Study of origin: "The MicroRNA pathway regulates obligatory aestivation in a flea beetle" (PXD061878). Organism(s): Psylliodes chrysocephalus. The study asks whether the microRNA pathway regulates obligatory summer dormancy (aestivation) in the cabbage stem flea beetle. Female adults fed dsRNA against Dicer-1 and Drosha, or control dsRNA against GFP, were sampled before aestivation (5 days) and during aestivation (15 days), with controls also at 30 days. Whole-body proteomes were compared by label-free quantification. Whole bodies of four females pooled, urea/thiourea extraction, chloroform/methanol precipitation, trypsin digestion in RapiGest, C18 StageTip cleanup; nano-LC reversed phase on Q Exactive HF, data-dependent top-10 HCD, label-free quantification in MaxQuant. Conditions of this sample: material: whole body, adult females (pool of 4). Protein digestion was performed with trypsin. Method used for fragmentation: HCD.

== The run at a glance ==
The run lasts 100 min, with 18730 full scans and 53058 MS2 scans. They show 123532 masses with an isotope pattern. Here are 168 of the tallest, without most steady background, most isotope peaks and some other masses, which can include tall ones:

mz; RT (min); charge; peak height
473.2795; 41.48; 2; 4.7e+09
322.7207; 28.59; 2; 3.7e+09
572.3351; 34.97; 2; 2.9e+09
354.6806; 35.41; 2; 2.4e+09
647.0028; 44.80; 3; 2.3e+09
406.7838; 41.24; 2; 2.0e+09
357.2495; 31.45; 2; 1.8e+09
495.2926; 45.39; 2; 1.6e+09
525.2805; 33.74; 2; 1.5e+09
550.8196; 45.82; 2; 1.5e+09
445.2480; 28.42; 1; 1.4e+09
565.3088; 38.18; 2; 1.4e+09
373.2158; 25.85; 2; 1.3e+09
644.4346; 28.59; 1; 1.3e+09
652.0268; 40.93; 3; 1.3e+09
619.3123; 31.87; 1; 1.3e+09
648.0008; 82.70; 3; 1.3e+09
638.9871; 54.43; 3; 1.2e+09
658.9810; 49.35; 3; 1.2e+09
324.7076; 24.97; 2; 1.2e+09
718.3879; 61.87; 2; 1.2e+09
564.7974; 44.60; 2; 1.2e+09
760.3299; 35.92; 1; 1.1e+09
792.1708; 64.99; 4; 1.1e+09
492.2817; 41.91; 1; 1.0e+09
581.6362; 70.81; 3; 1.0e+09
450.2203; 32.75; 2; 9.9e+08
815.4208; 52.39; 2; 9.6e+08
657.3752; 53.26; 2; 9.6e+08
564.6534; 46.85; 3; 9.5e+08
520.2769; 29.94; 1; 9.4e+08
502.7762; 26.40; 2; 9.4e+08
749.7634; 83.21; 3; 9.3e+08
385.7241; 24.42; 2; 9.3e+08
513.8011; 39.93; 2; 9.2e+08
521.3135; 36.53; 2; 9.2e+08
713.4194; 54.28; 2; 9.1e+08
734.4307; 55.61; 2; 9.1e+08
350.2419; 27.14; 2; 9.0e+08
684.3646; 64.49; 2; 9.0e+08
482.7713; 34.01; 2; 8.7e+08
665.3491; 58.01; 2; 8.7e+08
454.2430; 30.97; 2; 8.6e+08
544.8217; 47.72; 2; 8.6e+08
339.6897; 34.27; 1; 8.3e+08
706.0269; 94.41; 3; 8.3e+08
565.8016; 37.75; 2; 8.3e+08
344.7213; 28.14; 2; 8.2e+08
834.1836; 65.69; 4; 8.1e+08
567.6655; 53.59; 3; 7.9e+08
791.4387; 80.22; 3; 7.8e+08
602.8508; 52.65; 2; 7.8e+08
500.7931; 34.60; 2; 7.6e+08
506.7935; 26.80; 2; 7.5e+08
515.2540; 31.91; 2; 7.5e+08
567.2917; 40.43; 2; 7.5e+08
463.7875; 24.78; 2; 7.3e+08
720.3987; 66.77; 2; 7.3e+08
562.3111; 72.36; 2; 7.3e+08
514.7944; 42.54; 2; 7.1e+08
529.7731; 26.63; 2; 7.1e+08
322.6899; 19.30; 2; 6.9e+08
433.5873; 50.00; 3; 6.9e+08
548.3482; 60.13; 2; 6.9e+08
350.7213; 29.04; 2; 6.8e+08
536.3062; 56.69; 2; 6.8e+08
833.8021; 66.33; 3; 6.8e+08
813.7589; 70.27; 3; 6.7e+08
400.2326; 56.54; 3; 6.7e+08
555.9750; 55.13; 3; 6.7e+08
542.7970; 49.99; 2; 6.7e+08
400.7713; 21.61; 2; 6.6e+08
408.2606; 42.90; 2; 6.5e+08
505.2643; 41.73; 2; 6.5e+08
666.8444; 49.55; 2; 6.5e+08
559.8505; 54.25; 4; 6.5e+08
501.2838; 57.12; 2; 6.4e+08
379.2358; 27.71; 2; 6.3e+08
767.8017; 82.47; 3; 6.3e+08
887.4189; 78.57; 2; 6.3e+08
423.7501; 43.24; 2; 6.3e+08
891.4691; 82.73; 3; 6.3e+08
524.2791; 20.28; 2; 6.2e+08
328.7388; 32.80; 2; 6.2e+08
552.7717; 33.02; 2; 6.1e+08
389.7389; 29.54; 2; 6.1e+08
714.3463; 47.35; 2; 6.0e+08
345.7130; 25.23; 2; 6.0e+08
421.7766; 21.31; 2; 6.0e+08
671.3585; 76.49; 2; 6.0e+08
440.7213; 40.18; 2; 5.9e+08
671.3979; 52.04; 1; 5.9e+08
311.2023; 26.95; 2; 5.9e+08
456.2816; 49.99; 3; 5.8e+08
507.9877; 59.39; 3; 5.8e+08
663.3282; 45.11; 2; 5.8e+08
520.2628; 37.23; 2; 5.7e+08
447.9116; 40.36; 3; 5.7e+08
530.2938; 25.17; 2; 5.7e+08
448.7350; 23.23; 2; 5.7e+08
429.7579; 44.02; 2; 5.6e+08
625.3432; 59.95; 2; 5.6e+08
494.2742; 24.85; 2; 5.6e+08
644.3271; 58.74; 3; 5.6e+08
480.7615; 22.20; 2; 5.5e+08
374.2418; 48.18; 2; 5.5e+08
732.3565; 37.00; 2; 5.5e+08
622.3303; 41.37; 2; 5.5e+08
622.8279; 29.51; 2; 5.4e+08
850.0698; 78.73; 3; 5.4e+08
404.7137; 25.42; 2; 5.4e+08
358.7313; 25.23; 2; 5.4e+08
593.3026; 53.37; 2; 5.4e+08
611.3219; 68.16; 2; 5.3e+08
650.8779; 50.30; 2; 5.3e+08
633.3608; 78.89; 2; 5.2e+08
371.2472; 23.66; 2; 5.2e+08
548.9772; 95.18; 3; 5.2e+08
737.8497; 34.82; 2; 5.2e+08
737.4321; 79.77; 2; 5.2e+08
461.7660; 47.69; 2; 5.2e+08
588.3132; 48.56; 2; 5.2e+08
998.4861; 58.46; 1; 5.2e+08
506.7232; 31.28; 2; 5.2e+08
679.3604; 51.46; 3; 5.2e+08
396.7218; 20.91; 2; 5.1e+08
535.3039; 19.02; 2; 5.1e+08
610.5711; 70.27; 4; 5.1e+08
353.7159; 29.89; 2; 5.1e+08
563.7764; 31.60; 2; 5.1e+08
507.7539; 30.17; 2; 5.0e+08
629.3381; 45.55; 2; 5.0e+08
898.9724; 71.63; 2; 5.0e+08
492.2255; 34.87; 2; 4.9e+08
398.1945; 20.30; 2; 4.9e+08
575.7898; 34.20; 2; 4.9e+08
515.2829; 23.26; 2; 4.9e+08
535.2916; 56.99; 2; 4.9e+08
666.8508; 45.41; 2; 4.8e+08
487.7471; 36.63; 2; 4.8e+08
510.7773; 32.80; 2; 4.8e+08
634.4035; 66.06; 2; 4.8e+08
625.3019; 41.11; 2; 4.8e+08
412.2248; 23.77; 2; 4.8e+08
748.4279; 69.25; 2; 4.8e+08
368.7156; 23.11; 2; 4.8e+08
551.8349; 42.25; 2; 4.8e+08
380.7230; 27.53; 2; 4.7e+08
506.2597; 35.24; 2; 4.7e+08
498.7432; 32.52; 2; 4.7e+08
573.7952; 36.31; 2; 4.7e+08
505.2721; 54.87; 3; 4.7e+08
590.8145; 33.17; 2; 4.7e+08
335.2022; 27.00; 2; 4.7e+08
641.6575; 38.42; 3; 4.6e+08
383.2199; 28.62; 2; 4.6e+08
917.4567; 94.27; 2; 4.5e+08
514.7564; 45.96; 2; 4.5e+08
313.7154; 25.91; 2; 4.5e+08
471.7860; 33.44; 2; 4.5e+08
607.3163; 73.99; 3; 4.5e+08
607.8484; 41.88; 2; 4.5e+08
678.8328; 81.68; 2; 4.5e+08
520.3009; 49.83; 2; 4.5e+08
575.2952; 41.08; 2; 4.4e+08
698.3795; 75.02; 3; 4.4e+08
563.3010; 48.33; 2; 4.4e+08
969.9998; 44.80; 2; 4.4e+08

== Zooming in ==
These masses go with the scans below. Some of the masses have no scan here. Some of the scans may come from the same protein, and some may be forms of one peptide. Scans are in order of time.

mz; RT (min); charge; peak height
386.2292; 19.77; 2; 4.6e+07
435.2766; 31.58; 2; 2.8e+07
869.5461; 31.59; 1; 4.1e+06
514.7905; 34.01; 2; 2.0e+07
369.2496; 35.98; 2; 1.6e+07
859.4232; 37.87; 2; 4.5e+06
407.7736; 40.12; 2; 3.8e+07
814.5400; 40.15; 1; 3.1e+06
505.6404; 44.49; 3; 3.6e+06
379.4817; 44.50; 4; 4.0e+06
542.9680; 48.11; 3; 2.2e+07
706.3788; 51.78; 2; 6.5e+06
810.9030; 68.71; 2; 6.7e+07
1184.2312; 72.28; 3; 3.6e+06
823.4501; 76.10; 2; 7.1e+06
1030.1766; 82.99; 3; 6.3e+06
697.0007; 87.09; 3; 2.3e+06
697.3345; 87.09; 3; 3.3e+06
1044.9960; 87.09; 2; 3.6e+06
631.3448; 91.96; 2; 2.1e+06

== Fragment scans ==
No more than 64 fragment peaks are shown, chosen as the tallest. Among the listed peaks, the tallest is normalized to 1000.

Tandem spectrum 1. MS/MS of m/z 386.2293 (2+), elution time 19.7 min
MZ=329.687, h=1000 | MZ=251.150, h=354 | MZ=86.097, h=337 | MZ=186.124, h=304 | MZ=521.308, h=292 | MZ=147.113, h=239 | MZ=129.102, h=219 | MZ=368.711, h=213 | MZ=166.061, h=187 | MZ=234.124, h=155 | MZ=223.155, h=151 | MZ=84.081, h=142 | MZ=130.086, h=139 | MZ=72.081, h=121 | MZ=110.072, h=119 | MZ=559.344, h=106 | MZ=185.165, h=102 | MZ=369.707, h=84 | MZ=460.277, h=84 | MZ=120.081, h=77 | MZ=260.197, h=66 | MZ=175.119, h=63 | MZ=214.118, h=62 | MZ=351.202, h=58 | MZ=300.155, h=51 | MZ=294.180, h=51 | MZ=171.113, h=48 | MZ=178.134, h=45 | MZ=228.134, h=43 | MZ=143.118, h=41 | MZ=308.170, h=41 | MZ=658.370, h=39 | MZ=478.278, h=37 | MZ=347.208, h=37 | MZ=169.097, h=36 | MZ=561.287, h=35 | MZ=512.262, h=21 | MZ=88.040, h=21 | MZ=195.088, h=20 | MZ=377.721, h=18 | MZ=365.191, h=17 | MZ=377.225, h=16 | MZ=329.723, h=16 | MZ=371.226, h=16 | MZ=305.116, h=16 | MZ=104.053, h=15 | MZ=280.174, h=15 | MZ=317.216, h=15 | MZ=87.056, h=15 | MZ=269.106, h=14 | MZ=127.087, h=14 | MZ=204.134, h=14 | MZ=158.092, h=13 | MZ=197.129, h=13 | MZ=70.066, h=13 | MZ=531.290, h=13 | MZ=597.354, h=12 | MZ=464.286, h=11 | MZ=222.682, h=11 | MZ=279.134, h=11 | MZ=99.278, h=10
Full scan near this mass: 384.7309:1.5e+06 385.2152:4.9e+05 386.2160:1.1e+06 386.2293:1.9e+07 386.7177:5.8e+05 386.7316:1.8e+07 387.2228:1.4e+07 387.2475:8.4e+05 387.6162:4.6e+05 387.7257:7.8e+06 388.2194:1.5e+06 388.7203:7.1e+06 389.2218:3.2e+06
Labelled peaks: -
Likeliest peptide: no peptide assigned

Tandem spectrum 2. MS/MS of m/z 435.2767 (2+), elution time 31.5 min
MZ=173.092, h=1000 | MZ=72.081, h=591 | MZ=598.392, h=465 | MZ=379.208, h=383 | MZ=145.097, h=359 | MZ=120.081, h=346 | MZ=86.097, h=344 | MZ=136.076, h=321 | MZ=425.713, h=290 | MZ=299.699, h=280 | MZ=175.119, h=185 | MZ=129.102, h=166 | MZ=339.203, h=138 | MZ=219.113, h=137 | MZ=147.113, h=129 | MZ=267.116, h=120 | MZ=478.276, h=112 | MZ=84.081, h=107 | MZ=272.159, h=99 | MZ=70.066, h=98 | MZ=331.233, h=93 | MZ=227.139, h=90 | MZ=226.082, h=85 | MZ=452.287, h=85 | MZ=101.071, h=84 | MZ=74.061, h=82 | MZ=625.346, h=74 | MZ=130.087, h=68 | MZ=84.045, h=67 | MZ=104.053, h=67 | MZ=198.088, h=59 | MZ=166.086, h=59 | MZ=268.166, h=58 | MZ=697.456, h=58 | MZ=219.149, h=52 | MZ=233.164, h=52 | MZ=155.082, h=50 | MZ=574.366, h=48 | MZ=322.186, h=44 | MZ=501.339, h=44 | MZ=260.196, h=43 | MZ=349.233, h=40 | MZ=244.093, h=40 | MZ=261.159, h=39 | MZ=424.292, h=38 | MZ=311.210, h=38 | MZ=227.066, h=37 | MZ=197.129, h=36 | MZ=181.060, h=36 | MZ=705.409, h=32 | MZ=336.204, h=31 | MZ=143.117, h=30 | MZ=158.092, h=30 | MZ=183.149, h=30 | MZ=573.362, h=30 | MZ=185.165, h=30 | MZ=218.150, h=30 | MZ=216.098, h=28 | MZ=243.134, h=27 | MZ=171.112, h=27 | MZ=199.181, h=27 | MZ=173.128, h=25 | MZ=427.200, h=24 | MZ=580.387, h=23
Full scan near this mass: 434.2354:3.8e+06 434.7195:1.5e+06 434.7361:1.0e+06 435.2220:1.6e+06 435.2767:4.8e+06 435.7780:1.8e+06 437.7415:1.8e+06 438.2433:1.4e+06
Labelled peaks: 70.066 -> P immonium, 72.081 -> V immonium, 74.061 -> a(1), 84.081 -> K-NH3 immonium, 86.097 -> L/I immonium, 129.102 -> y(1)-H2O, 130.087 -> y(1)-NH3, 143.117 -> internal AV-CO, 145.097 -> a(2), 147.113 -> y(1), 155.082 -> b(2)-H2O, 171.112 -> internal AV, 173.092 -> b(2), 197.129 -> internal VP, 260.196 -> y(2), 268.166 -> internal AVP, 272.159 -> b(3), 299.699 -> y(6)^2, 331.233 -> y(3), 339.203 -> internal PGIA, 349.233 -> y(7)^2, 452.287 -> internal PGIAL, 501.339 -> y(5), 598.392 -> y(6), 697.456 -> y(7)
Likeliest peptide: TAVPGIALK
Estimated confidence: confident

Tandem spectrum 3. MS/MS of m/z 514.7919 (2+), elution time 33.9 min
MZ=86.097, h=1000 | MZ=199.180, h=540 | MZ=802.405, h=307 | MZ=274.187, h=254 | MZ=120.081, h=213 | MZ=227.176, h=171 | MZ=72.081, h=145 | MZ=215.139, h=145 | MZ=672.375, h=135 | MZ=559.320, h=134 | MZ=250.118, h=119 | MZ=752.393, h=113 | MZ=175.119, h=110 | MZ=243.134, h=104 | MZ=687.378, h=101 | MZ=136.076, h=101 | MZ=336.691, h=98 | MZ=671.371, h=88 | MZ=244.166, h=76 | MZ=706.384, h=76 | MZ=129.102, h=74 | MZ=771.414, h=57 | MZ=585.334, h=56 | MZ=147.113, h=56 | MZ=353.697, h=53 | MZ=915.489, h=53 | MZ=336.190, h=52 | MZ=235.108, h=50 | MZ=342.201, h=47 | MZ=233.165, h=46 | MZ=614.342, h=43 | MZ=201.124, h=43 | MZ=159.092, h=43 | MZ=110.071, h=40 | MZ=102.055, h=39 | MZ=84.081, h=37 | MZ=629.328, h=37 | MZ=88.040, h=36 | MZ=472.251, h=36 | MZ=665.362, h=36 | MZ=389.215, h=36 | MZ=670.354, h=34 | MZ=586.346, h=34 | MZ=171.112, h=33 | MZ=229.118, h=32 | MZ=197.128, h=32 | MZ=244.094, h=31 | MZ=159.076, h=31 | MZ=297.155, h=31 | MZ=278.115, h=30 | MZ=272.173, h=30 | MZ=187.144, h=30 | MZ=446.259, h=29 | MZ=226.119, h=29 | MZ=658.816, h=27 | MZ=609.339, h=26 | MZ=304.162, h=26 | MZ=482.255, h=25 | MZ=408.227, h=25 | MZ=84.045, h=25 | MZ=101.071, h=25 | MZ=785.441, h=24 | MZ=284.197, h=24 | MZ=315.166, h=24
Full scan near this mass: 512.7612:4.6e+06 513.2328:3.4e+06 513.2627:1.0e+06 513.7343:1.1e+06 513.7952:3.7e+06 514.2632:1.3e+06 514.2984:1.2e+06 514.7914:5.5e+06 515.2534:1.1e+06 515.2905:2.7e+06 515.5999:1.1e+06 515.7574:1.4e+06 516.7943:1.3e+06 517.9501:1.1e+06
Labelled peaks: 72.081 -> V immonium, 84.045 -> Q-NH3 immonium, 86.097 -> L/I immonium, 88.040 -> D immonium, 101.071 -> Q immonium, 171.112 -> internal GL, 175.119 -> y(1), 199.180 -> a(2), 201.124 -> internal LD-CO, 227.176 -> b(2), 229.118 -> internal LD, 244.094 -> internal DQ, 274.187 -> y(2), 342.201 -> b(3), 389.215 -> y(3), 559.320 -> y(5), 670.354 -> y(6)-NH3, 687.378 -> y(6), 802.405 -> y(7), 915.489 -> y(8)
Likeliest peptide: LLDQGLDVR
Estimated confidence: confident

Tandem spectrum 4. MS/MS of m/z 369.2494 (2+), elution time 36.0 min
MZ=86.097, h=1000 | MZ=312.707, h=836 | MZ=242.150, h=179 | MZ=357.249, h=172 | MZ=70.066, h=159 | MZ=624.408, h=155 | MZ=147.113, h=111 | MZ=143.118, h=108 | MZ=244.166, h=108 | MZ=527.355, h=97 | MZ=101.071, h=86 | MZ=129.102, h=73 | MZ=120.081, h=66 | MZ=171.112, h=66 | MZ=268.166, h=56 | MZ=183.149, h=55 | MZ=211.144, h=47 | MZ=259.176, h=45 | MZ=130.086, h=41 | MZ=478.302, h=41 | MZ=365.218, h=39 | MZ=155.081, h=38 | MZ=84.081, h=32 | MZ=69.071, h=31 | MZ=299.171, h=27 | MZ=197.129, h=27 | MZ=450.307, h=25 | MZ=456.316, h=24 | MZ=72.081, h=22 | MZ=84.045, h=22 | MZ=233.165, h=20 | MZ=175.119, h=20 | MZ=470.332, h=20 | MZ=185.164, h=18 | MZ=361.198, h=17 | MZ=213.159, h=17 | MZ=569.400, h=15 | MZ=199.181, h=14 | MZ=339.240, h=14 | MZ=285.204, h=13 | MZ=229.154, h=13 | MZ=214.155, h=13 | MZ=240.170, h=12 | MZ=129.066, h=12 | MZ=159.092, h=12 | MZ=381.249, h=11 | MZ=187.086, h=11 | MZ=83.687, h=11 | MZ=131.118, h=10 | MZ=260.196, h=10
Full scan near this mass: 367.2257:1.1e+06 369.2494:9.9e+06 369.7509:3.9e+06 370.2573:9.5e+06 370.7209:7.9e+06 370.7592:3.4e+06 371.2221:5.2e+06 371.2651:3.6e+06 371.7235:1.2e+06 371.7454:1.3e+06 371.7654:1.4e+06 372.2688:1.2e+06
Labelled peaks: 70.066 -> P immonium, 84.081 -> K-NH3 immonium, 86.097 -> L/I immonium, 129.102 -> y(1)-H2O, 130.086 -> y(1)-NH3, 143.118 -> internal GL-CO, 147.113 -> y(1), 155.081 -> internal PG, 171.112 -> internal GL, 183.149 -> a(2), 211.144 -> b(2), 240.170 -> a(3), 260.196 -> y(2), 268.166 -> b(3), 312.707 -> y(6)^2, 339.240 -> y(3)-H2O, 357.249 -> y(3), 365.218 -> internal PGLP, 381.249 -> b(4), 450.307 -> a(5), 470.332 -> y(4), 478.302 -> b(5), 527.355 -> y(5), 624.408 -> y(6)
Likeliest peptide: IPGLPLK
Estimated confidence: confident

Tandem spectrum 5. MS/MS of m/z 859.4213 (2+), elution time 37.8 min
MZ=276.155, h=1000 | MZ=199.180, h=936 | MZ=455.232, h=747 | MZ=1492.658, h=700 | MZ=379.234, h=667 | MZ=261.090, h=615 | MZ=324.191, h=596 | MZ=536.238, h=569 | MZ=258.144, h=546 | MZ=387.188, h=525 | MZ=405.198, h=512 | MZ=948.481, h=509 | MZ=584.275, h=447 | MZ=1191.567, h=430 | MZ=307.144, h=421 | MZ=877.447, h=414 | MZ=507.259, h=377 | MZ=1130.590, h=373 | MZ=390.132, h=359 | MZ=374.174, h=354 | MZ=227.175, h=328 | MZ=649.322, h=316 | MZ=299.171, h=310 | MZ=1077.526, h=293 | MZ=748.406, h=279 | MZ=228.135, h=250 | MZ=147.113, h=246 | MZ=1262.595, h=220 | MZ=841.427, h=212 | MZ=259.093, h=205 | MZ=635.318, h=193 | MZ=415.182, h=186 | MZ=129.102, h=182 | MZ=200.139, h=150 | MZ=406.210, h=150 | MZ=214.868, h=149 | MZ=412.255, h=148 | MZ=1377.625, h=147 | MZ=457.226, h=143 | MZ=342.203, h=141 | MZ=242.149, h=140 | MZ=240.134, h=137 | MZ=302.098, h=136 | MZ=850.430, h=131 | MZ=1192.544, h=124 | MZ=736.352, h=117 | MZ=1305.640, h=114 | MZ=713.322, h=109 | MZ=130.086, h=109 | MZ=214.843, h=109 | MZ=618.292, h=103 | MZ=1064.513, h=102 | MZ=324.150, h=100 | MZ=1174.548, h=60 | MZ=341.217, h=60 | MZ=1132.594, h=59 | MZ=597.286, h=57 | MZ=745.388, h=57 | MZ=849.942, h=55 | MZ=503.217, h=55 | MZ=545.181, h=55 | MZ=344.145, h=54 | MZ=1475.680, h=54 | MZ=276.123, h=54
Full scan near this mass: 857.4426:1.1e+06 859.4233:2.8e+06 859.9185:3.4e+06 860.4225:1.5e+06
Labelled peaks: -
Likeliest peptide: no reliable match

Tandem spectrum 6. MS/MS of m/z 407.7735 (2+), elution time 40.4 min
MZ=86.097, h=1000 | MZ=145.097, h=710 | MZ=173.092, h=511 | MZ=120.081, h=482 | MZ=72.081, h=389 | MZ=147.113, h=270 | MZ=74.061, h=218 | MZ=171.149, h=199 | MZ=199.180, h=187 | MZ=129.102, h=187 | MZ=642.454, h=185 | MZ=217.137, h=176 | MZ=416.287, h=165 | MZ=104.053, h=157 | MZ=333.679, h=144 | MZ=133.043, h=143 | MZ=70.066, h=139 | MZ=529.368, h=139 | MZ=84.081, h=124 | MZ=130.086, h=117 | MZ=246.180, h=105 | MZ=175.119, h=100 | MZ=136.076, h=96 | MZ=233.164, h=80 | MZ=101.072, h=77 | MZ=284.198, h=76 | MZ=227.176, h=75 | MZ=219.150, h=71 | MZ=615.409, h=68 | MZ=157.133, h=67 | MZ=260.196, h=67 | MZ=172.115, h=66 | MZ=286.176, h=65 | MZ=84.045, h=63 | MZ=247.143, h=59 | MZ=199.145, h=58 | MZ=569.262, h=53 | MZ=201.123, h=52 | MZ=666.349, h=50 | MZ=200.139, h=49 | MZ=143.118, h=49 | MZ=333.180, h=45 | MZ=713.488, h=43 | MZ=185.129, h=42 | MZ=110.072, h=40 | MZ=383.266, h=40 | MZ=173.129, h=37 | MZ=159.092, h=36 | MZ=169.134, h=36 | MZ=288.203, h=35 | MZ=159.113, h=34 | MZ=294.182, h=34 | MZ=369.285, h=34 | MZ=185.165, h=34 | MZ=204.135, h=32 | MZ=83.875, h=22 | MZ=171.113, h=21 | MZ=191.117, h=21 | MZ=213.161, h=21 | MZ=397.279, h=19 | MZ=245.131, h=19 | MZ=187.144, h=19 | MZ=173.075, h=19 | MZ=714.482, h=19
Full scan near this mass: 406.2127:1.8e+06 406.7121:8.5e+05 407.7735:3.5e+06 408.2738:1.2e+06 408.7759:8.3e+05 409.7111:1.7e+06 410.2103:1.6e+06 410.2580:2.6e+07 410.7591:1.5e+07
Labelled peaks: 72.081 -> V immonium, 74.061 -> a(1), 84.081 -> K-NH3 immonium, 86.097 -> L/I immonium, 129.102 -> y(1)-H2O, 130.086 -> y(1)-NH3, 143.118 -> internal LG-CO, 145.097 -> a(2), 147.113 -> y(1), 157.133 -> internal AL-CO, 171.113 -> internal LG, 173.092 -> b(2), 185.129 -> internal AL, 185.165 -> internal LV-CO, 199.180 -> internal LL-CO, 213.161 -> internal LV, 227.176 -> internal LL, 246.180 -> y(2), 284.198 -> internal LLG, 286.176 -> b(3), 383.266 -> internal LGLV, 397.279 -> internal LLGL, 416.287 -> y(4), 529.368 -> y(5), 642.454 -> y(6), 713.488 -> y(7)
Likeliest peptide: TALLGLVK
Estimated confidence: confident

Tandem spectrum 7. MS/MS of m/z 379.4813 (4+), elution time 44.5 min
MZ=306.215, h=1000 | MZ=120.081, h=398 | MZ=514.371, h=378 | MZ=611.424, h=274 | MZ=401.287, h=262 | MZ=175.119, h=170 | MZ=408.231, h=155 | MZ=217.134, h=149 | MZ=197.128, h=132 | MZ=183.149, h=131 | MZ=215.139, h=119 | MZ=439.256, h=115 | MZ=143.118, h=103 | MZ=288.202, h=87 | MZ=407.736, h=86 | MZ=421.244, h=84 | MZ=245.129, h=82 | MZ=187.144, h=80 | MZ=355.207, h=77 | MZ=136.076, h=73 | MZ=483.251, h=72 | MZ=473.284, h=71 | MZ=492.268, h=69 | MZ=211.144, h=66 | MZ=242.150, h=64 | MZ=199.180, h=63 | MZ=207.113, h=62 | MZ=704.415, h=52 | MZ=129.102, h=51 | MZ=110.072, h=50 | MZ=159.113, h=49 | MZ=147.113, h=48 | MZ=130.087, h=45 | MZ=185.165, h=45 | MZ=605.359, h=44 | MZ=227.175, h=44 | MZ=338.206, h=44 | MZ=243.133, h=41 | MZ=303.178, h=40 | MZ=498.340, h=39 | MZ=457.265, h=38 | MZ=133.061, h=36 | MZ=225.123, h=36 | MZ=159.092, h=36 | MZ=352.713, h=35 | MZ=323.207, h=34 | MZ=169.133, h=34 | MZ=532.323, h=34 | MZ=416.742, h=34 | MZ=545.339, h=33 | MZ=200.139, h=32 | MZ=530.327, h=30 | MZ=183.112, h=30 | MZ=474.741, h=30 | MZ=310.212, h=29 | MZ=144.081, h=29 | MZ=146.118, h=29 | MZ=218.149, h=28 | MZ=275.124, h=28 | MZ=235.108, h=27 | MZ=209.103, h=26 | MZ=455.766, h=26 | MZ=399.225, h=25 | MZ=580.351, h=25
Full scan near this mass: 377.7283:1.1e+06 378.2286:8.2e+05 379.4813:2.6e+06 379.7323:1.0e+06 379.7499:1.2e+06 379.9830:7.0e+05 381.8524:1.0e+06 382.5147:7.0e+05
Labelled peaks: 110.072 -> H immonium, 129.102 -> y(1)-H2O, 130.087 -> y(1)-NH3, 147.113 -> y(1), 200.139 -> y(2)-H2O, 215.139 -> a(2), 218.149 -> y(2), 225.123 -> b(2)-H2O, 243.133 -> b(2), 303.178 -> y(5)^2, 338.206 -> b(3)-H2O, 352.713 -> y(6)^2, 355.207 -> y(3), 408.231 -> y(7)-NH3^2, 416.742 -> y(7)^2, 439.256 -> b(4)-H2O, 457.265 -> b(4), 473.284 -> y(8)^2, 492.268 -> y(4), 580.351 -> y(10)^2, 605.359 -> y(5), 704.415 -> y(6)
Likeliest peptide: EIITILQVIHHAK
Estimated confidence: confident

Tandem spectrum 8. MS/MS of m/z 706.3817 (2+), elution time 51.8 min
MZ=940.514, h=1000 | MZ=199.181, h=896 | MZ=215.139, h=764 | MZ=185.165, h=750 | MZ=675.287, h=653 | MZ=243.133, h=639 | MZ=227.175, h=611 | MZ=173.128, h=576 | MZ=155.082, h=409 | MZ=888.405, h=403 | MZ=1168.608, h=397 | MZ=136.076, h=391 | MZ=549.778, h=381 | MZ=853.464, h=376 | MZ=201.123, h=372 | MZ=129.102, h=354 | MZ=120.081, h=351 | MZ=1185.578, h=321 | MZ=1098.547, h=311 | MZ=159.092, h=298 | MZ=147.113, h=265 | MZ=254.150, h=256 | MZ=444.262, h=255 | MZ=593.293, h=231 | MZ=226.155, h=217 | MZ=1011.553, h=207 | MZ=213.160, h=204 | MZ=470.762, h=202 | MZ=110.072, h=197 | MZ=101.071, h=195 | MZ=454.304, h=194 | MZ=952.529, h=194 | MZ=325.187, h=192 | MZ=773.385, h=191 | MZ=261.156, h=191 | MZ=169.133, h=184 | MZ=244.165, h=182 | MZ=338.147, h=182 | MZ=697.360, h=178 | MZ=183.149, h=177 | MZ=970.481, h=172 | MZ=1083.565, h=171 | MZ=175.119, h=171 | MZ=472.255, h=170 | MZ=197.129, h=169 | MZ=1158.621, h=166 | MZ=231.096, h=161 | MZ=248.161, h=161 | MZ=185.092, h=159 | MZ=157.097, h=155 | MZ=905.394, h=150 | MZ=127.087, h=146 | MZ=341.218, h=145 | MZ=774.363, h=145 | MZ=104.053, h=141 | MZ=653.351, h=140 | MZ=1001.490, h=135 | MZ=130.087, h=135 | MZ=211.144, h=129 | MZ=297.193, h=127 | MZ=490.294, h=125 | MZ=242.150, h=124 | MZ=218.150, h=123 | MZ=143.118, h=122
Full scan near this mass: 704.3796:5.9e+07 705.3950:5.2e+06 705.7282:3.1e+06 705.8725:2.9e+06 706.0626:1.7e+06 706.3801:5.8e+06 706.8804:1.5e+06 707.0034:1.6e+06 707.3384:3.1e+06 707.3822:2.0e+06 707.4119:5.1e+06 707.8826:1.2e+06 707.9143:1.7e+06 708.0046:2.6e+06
Labelled peaks: 120.081 -> F immonium, 129.102 -> y(1)-H2O, 130.087 -> y(1)-NH3, 136.076 -> Y immonium, 147.113 -> y(1), 199.181 -> a(2), 201.123 -> y(2)-NH3, 218.150 -> y(2), 227.175 -> b(2), 549.778 -> y(10)^2, 593.293 -> y(11)^2, 773.385 -> y(7), 888.405 -> y(8), 1001.490 -> y(9), 1098.547 -> y(10), 1185.578 -> y(11)
Likeliest peptide: LISPIDSGFTYAK
Estimated confidence: likely

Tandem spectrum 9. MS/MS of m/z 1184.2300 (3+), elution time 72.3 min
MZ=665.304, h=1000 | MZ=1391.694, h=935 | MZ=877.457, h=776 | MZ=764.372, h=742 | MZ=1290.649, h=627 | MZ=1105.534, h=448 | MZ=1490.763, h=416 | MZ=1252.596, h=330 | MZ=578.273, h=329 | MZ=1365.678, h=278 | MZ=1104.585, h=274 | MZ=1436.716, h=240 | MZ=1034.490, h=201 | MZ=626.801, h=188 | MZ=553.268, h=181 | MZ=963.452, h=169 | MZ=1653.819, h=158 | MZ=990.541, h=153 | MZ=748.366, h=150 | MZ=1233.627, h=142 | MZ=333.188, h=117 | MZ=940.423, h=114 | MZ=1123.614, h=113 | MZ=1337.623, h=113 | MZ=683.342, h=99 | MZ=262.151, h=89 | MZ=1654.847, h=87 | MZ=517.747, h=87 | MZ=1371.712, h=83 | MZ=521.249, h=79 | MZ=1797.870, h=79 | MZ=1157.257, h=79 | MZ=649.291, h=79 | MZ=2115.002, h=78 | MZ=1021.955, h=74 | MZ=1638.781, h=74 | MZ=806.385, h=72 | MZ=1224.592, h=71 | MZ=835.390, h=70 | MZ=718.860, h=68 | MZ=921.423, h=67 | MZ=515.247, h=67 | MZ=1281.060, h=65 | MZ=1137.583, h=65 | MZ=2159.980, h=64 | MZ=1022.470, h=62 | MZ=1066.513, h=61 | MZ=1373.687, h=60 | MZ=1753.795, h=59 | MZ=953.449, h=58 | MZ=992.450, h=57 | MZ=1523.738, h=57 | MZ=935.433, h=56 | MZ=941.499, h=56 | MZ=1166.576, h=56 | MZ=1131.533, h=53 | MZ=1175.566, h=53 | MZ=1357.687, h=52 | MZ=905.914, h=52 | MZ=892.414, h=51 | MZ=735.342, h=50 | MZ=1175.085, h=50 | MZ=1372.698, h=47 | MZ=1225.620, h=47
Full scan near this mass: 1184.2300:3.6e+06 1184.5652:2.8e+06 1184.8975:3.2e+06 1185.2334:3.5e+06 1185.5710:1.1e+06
Labelled peaks: 262.151 -> y(2), 333.188 -> y(3), 517.747 -> b(11)^2, 521.249 -> y(5), 553.268 -> b(12)^2, 578.273 -> y(6), 626.801 -> b(13)^2, 649.291 -> b(6), 665.304 -> y(7), 683.342 -> b(14)^2, 718.860 -> b(15)^2, 748.366 -> b(7), 764.372 -> y(8), 835.390 -> b(8), 877.457 -> y(9), 892.414 -> b(9), 905.914 -> b(19)^2, 940.423 -> b(20)-H2O^2, 963.452 -> b(10), 990.541 -> y(10), 1021.955 -> b(21)-H2O^2, 1034.490 -> b(11), 1104.585 -> y(11), 1105.534 -> b(12), 1233.627 -> y(12), 1252.596 -> b(13), 1281.060 -> b(26)^2, 1290.649 -> y(13), 1337.623 -> b(27)^2, 1365.678 -> b(14), 1373.687 -> y(14)-H2O, 1391.694 -> y(14), 1436.716 -> b(15), 1490.763 -> y(15), 1523.738 -> b(16), 1638.781 -> b(17), 1653.819 -> y(16), 1753.795 -> b(18), 1797.870 -> y(18), 2159.980 -> b(22)
Likeliest peptide: LGEPHDVSGAAAFLASDDGSYVTGENIIVSGGMASR
Estimated confidence: confident

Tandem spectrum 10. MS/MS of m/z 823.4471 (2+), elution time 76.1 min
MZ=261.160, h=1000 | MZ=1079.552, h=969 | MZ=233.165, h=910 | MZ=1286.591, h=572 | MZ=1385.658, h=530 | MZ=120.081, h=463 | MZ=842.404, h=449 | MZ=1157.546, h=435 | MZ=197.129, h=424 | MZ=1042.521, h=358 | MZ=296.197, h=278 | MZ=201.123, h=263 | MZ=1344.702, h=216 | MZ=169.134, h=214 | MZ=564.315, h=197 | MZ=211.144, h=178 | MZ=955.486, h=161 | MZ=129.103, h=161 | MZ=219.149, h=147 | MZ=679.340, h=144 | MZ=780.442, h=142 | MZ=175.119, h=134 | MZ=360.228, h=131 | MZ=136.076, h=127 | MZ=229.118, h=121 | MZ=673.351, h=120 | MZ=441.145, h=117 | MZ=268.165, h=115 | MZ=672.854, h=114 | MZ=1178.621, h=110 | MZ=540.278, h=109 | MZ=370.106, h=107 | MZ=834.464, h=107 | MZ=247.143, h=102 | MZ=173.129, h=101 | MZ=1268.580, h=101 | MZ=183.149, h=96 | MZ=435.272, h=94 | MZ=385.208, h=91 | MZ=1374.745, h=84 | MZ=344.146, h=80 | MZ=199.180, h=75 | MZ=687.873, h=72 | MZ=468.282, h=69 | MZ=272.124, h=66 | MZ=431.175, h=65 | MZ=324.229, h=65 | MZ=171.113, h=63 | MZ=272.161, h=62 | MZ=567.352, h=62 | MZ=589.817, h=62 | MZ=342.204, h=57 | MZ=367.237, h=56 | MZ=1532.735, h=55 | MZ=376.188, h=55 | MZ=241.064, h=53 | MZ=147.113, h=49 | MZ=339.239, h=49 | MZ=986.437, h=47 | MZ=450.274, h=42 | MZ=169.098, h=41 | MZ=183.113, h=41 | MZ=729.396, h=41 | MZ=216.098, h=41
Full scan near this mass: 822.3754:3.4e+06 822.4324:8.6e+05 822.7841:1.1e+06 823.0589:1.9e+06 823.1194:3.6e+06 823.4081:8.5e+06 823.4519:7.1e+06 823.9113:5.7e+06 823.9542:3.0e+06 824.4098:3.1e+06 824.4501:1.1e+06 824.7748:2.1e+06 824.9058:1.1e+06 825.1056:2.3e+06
Labelled peaks: 120.081 -> F immonium, 173.129 -> a(2), 175.119 -> y(1), 183.113 -> b(2)-H2O, 201.123 -> b(2), 268.165 -> internal APV, 272.161 -> b(3), 296.197 -> internal PVV, 367.237 -> internal APVV, 450.274 -> b(5)-H2O, 468.282 -> b(5), 540.278 -> y(9)^2, 567.352 -> b(6), 589.817 -> y(10)^2, 687.873 -> y(12)^2, 780.442 -> y(6), 1079.552 -> y(9), 1178.621 -> y(10), 1374.745 -> y(12)
Likeliest peptide: SLAPVVPSDFPFTIR
Estimated confidence: probable

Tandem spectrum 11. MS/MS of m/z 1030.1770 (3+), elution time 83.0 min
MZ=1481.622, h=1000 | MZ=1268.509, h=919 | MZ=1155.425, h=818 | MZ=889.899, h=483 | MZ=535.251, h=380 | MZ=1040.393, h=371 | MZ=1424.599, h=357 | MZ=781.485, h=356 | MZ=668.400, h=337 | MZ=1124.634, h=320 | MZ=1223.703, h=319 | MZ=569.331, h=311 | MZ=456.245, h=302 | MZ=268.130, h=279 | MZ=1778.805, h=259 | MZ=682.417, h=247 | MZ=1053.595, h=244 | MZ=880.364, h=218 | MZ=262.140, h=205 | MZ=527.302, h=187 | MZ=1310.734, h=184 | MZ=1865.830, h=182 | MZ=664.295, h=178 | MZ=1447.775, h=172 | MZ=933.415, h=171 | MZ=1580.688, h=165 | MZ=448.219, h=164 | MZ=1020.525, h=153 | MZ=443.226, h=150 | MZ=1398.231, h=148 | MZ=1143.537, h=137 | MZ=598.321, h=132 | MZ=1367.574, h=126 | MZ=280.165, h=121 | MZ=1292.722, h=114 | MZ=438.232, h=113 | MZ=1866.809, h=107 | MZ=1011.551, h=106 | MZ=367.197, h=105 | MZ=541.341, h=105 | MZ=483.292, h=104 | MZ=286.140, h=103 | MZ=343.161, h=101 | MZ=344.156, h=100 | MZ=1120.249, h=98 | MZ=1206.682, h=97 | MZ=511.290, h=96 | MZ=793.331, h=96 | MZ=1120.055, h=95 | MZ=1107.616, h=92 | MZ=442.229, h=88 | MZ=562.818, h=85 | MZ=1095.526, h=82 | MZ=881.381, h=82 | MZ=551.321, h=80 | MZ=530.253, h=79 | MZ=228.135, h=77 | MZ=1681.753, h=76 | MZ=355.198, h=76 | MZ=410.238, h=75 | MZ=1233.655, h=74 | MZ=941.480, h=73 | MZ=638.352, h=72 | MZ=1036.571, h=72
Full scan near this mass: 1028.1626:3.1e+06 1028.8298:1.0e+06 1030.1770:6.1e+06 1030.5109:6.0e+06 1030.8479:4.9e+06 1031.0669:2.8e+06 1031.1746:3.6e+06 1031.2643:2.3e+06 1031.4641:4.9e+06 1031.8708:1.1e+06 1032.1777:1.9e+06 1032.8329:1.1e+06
Labelled peaks: 228.135 -> b(3), 262.140 -> y(2), 268.130 -> y(4)^2, 286.140 -> internal GLD, 343.161 -> internal GGLD, 344.156 -> internal SNAA, 355.198 -> internal AVSP, 438.232 -> b(5)-H2O, 448.219 -> y(3), 456.245 -> b(5), 511.290 -> internal PTVGGV, 535.251 -> y(4), 551.321 -> b(6)-H2O, 569.331 -> b(6), 664.295 -> y(5), 682.417 -> b(7), 781.485 -> b(8), 793.331 -> y(6), 880.364 -> y(7), 881.381 -> y(16)-NH3^2, 889.899 -> y(16)^2, 933.415 -> y(17)^2, 1036.571 -> b(11)-NH3, 1040.393 -> y(8), 1053.595 -> b(11), 1107.616 -> b(12)-NH3, 1124.634 -> b(12), 1155.425 -> y(9), 1206.682 -> b(13)-NH3, 1223.703 -> b(13), 1268.509 -> y(10), 1292.722 -> b(14)-H2O, 1310.734 -> b(14), 1367.574 -> y(11), 1424.599 -> y(12), 1481.622 -> y(13), 1580.688 -> y(14), 1681.753 -> y(15), 1778.805 -> y(16), 1865.830 -> y(17)
Likeliest peptide: IGGLDILVSNAAVSPTVGGVLDC[Carbamidomethyl]SEESWDK
Estimated confidence: confident

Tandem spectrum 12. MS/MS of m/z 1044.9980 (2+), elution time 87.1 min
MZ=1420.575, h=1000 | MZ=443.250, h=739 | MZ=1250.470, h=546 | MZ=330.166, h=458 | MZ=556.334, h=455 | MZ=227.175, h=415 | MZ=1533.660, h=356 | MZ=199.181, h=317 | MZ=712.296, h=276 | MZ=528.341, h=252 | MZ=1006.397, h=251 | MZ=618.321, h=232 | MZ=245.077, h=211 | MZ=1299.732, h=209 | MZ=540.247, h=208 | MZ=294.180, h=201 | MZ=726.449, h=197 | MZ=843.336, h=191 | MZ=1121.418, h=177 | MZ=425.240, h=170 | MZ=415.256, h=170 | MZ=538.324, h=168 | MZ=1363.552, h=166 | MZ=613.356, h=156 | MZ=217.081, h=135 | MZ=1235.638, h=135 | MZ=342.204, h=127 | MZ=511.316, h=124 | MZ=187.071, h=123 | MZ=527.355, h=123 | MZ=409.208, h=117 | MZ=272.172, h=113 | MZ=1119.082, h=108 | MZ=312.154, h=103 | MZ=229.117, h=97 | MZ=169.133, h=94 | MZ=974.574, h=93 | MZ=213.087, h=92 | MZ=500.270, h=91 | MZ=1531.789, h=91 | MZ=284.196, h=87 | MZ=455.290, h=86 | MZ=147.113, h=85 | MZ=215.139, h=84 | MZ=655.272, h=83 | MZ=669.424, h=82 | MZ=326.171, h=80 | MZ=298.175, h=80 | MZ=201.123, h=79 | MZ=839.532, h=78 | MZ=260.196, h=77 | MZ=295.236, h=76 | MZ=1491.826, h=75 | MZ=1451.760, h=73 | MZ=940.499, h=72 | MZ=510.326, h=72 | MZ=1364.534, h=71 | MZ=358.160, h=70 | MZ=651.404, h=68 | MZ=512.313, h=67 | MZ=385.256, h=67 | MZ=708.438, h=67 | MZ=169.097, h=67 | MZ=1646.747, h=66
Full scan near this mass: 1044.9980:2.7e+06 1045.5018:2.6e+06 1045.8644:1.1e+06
Labelled peaks: 147.113 -> y(1), 199.181 -> a(2), 201.123 -> internal DL-CO, 215.139 -> internal LT, 217.081 -> internal TD, 227.175 -> b(2), 229.117 -> internal DL, 245.077 -> internal ED, 284.196 -> internal LLG, 294.180 -> y(2), 312.154 -> internal LTD-H2O, 330.166 -> internal LTD, 342.204 -> internal DLL, 358.160 -> internal IED, 409.208 -> y(3), 415.256 -> a(4), 425.240 -> b(4)-H2O, 443.250 -> b(4), 528.341 -> a(5), 538.324 -> b(5)-H2O, 540.247 -> y(4), 556.334 -> b(5), 651.404 -> b(6)-H2O, 655.272 -> y(5), 669.424 -> b(6), 712.296 -> y(6), 843.336 -> y(7), 1006.397 -> y(8), 1121.418 -> y(9), 1250.470 -> y(10), 1363.552 -> y(11), 1420.575 -> y(12), 1533.660 -> y(13), 1646.747 -> y(14)
Likeliest peptide: ILTDLLGIEDYMGDMDFK
Estimated confidence: confident

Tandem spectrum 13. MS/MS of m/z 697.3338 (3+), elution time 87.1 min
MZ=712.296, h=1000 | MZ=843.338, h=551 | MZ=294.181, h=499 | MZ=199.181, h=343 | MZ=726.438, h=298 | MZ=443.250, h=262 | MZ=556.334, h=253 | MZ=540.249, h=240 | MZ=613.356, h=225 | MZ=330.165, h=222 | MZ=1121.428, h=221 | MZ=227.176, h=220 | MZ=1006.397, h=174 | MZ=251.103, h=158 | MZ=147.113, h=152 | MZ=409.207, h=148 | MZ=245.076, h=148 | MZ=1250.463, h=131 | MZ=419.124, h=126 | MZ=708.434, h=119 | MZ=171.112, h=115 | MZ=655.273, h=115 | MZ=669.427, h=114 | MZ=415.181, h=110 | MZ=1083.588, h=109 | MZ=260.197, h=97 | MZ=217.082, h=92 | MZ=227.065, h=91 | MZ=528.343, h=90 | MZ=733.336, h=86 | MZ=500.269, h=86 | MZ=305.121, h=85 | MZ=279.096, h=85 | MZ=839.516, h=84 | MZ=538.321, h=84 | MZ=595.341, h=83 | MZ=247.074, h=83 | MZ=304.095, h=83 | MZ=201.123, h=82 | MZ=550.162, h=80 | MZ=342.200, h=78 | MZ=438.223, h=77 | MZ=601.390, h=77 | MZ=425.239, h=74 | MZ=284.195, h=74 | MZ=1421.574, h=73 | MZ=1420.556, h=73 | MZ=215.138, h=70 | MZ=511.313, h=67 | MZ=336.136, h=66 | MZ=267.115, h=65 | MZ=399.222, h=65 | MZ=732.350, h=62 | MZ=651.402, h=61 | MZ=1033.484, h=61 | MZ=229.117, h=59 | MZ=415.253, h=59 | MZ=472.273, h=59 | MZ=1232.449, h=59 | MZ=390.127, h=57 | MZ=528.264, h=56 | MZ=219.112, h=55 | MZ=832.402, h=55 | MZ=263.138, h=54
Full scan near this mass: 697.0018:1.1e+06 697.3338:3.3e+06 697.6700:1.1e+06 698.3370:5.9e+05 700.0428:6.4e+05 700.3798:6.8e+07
Labelled peaks: 147.113 -> y(1), 171.112 -> internal LG, 199.181 -> a(2), 201.123 -> internal DL-CO, 215.138 -> internal LT, 217.082 -> internal TD, 227.065 -> internal ED-H2O, 227.176 -> b(2), 229.117 -> internal DL, 245.076 -> internal ED, 247.074 -> internal DM, 251.103 -> internal DY-CO, 279.096 -> internal DY, 284.195 -> internal LLG, 294.181 -> y(2), 304.095 -> internal MGD, 330.165 -> internal LTD, 342.200 -> internal DLL, 399.222 -> internal DLLG, 409.207 -> y(3), 415.181 -> internal GIED, 415.253 -> a(4), 419.124 -> internal GDMD, 425.239 -> b(4)-H2O, 443.250 -> b(4), 538.321 -> b(5)-H2O, 540.249 -> y(4), 556.334 -> b(5), 651.402 -> b(6)-H2O, 655.273 -> y(5), 669.427 -> b(6), 708.434 -> b(7)-H2O, 712.296 -> y(6), 726.438 -> b(7), 839.516 -> b(8), 843.338 -> y(7), 1006.397 -> y(8), 1083.588 -> b(10), 1121.428 -> y(9), 1232.449 -> y(10)-H2O, 1250.463 -> y(10), 1420.556 -> y(12)
Likeliest peptide: ILTDLLGIEDYMGDMDFK with an M+1 precursor
Estimated confidence: confident

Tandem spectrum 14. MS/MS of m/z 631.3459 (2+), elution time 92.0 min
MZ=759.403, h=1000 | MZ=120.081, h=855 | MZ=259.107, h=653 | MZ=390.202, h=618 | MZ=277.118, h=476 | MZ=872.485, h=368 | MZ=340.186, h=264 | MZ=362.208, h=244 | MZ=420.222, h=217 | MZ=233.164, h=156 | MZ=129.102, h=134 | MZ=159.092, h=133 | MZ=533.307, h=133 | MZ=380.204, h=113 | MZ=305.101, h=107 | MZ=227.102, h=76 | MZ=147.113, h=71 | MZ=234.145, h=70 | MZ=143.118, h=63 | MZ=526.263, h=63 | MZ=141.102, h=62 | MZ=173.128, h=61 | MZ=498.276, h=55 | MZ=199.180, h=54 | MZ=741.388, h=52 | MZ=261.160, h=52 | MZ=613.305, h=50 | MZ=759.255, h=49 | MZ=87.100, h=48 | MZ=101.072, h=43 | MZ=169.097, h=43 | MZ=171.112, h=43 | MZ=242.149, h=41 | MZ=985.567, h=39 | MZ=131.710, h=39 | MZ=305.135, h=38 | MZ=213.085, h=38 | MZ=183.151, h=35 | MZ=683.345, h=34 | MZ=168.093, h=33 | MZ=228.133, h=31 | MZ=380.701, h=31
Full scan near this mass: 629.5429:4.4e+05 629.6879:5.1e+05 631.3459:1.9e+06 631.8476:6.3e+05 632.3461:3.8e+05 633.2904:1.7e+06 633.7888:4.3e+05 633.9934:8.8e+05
Labelled peaks: 120.081 -> F immonium, 129.102 -> y(1)-H2O, 147.113 -> y(1), 159.092 -> W immonium, 227.102 -> internal PE, 233.164 -> internal FI-CO, 234.145 -> y(2), 259.107 -> b(2)-H2O, 261.160 -> internal FI, 277.118 -> b(2), 340.186 -> internal LPE, 362.208 -> a(3), 380.204 -> y(6)^2, 390.202 -> b(3), 420.222 -> y(3), 526.263 -> internal PELW, 533.307 -> y(4), 741.388 -> y(6)-H2O, 759.403 -> y(6), 872.485 -> y(7), 985.567 -> y(8)
Likeliest peptide: [Acetyl]-SFILPELWSK
Estimated confidence: confident

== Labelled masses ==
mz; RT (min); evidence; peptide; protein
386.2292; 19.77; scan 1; unassigned; -
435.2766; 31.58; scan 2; TAVPGIALK; Dehydrogenase/reductase SDR family member 4 (A0A9P0CM38)
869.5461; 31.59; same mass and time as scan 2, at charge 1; TAVPGIALK; Dehydrogenase/reductase SDR family member 4 (A0A9P0CM38)
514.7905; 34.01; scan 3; LLDQGLDVR; Dehydrogenase/reductase SDR family member 4 (A0A9P0CM38)
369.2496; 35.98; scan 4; IPGLPLK; polyribonucleotide nucleotidyltransferase (A0A9P0D3R5)
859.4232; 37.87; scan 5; unassigned; -
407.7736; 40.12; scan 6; TALLGLVK; Dehydrogenase/reductase SDR family member 4 (A0A9P0CM38)
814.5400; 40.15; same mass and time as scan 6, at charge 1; TALLGLVK; Dehydrogenase/reductase SDR family member 4 (A0A9P0CM38)
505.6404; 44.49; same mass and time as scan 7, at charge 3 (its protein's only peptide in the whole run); EIITILQVIHHAK; Translin (A0A9P0CH46) (rests on one peptide)
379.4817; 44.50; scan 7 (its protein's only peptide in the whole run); EIITILQVIHHAK; Translin (A0A9P0CH46) (rests on one peptide)
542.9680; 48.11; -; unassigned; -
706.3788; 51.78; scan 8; LISPIDSGFTYAK (uncertain); -
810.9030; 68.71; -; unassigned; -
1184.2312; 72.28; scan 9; LGEPHDVSGAAAFLASDDGSYVTGENIIVSGGMASR; Dehydrogenase/reductase SDR family member 4 (A0A9P0CM38)
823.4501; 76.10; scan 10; SLAPVVPSDFPFTIR; polyribonucleotide nucleotidyltransferase (A0A9P0D3R5)
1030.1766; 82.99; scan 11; IGGLDILVSNAAVSPTVGGVLDC[Carbamidomethyl]SEESWDK; Dehydrogenase/reductase SDR family member 4 (A0A9P0CM38)
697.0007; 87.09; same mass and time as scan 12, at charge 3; ILTDLLGIEDYMGDMDFK; polyribonucleotide nucleotidyltransferase (A0A9P0D3R5)
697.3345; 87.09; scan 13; ILTDLLGIEDYMGDMDFK with an M+1 precursor; polyribonucleotide nucleotidyltransferase (A0A9P0D3R5)
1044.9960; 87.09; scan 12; ILTDLLGIEDYMGDMDFK; polyribonucleotide nucleotidyltransferase (A0A9P0D3R5)
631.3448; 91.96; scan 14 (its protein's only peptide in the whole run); [Acetyl]-SFILPELWSK; Methyltransferase type 11 domain-containing protein (A0A9P0CTZ5) (rests on one peptide)

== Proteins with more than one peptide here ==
- Scans 2, 3, 6, 9 and 11: 5 peptides of Dehydrogenase/reductase SDR family member 4 (PSYICH_LOCUS5197, A0A9P0CM38). These scans cover residues 54-62, 84-113, 164-171, 209-217 and 219-254 of its 255 residues.
- Scans 4, 10, 12 and 13: 3 peptides of polyribonucleotide nucleotidyltransferase (PSYICH_LOCUS13330, A0A9P0D3R5). These scans cover residues 450-464, 522-539 and 556-562 of its 750 residues.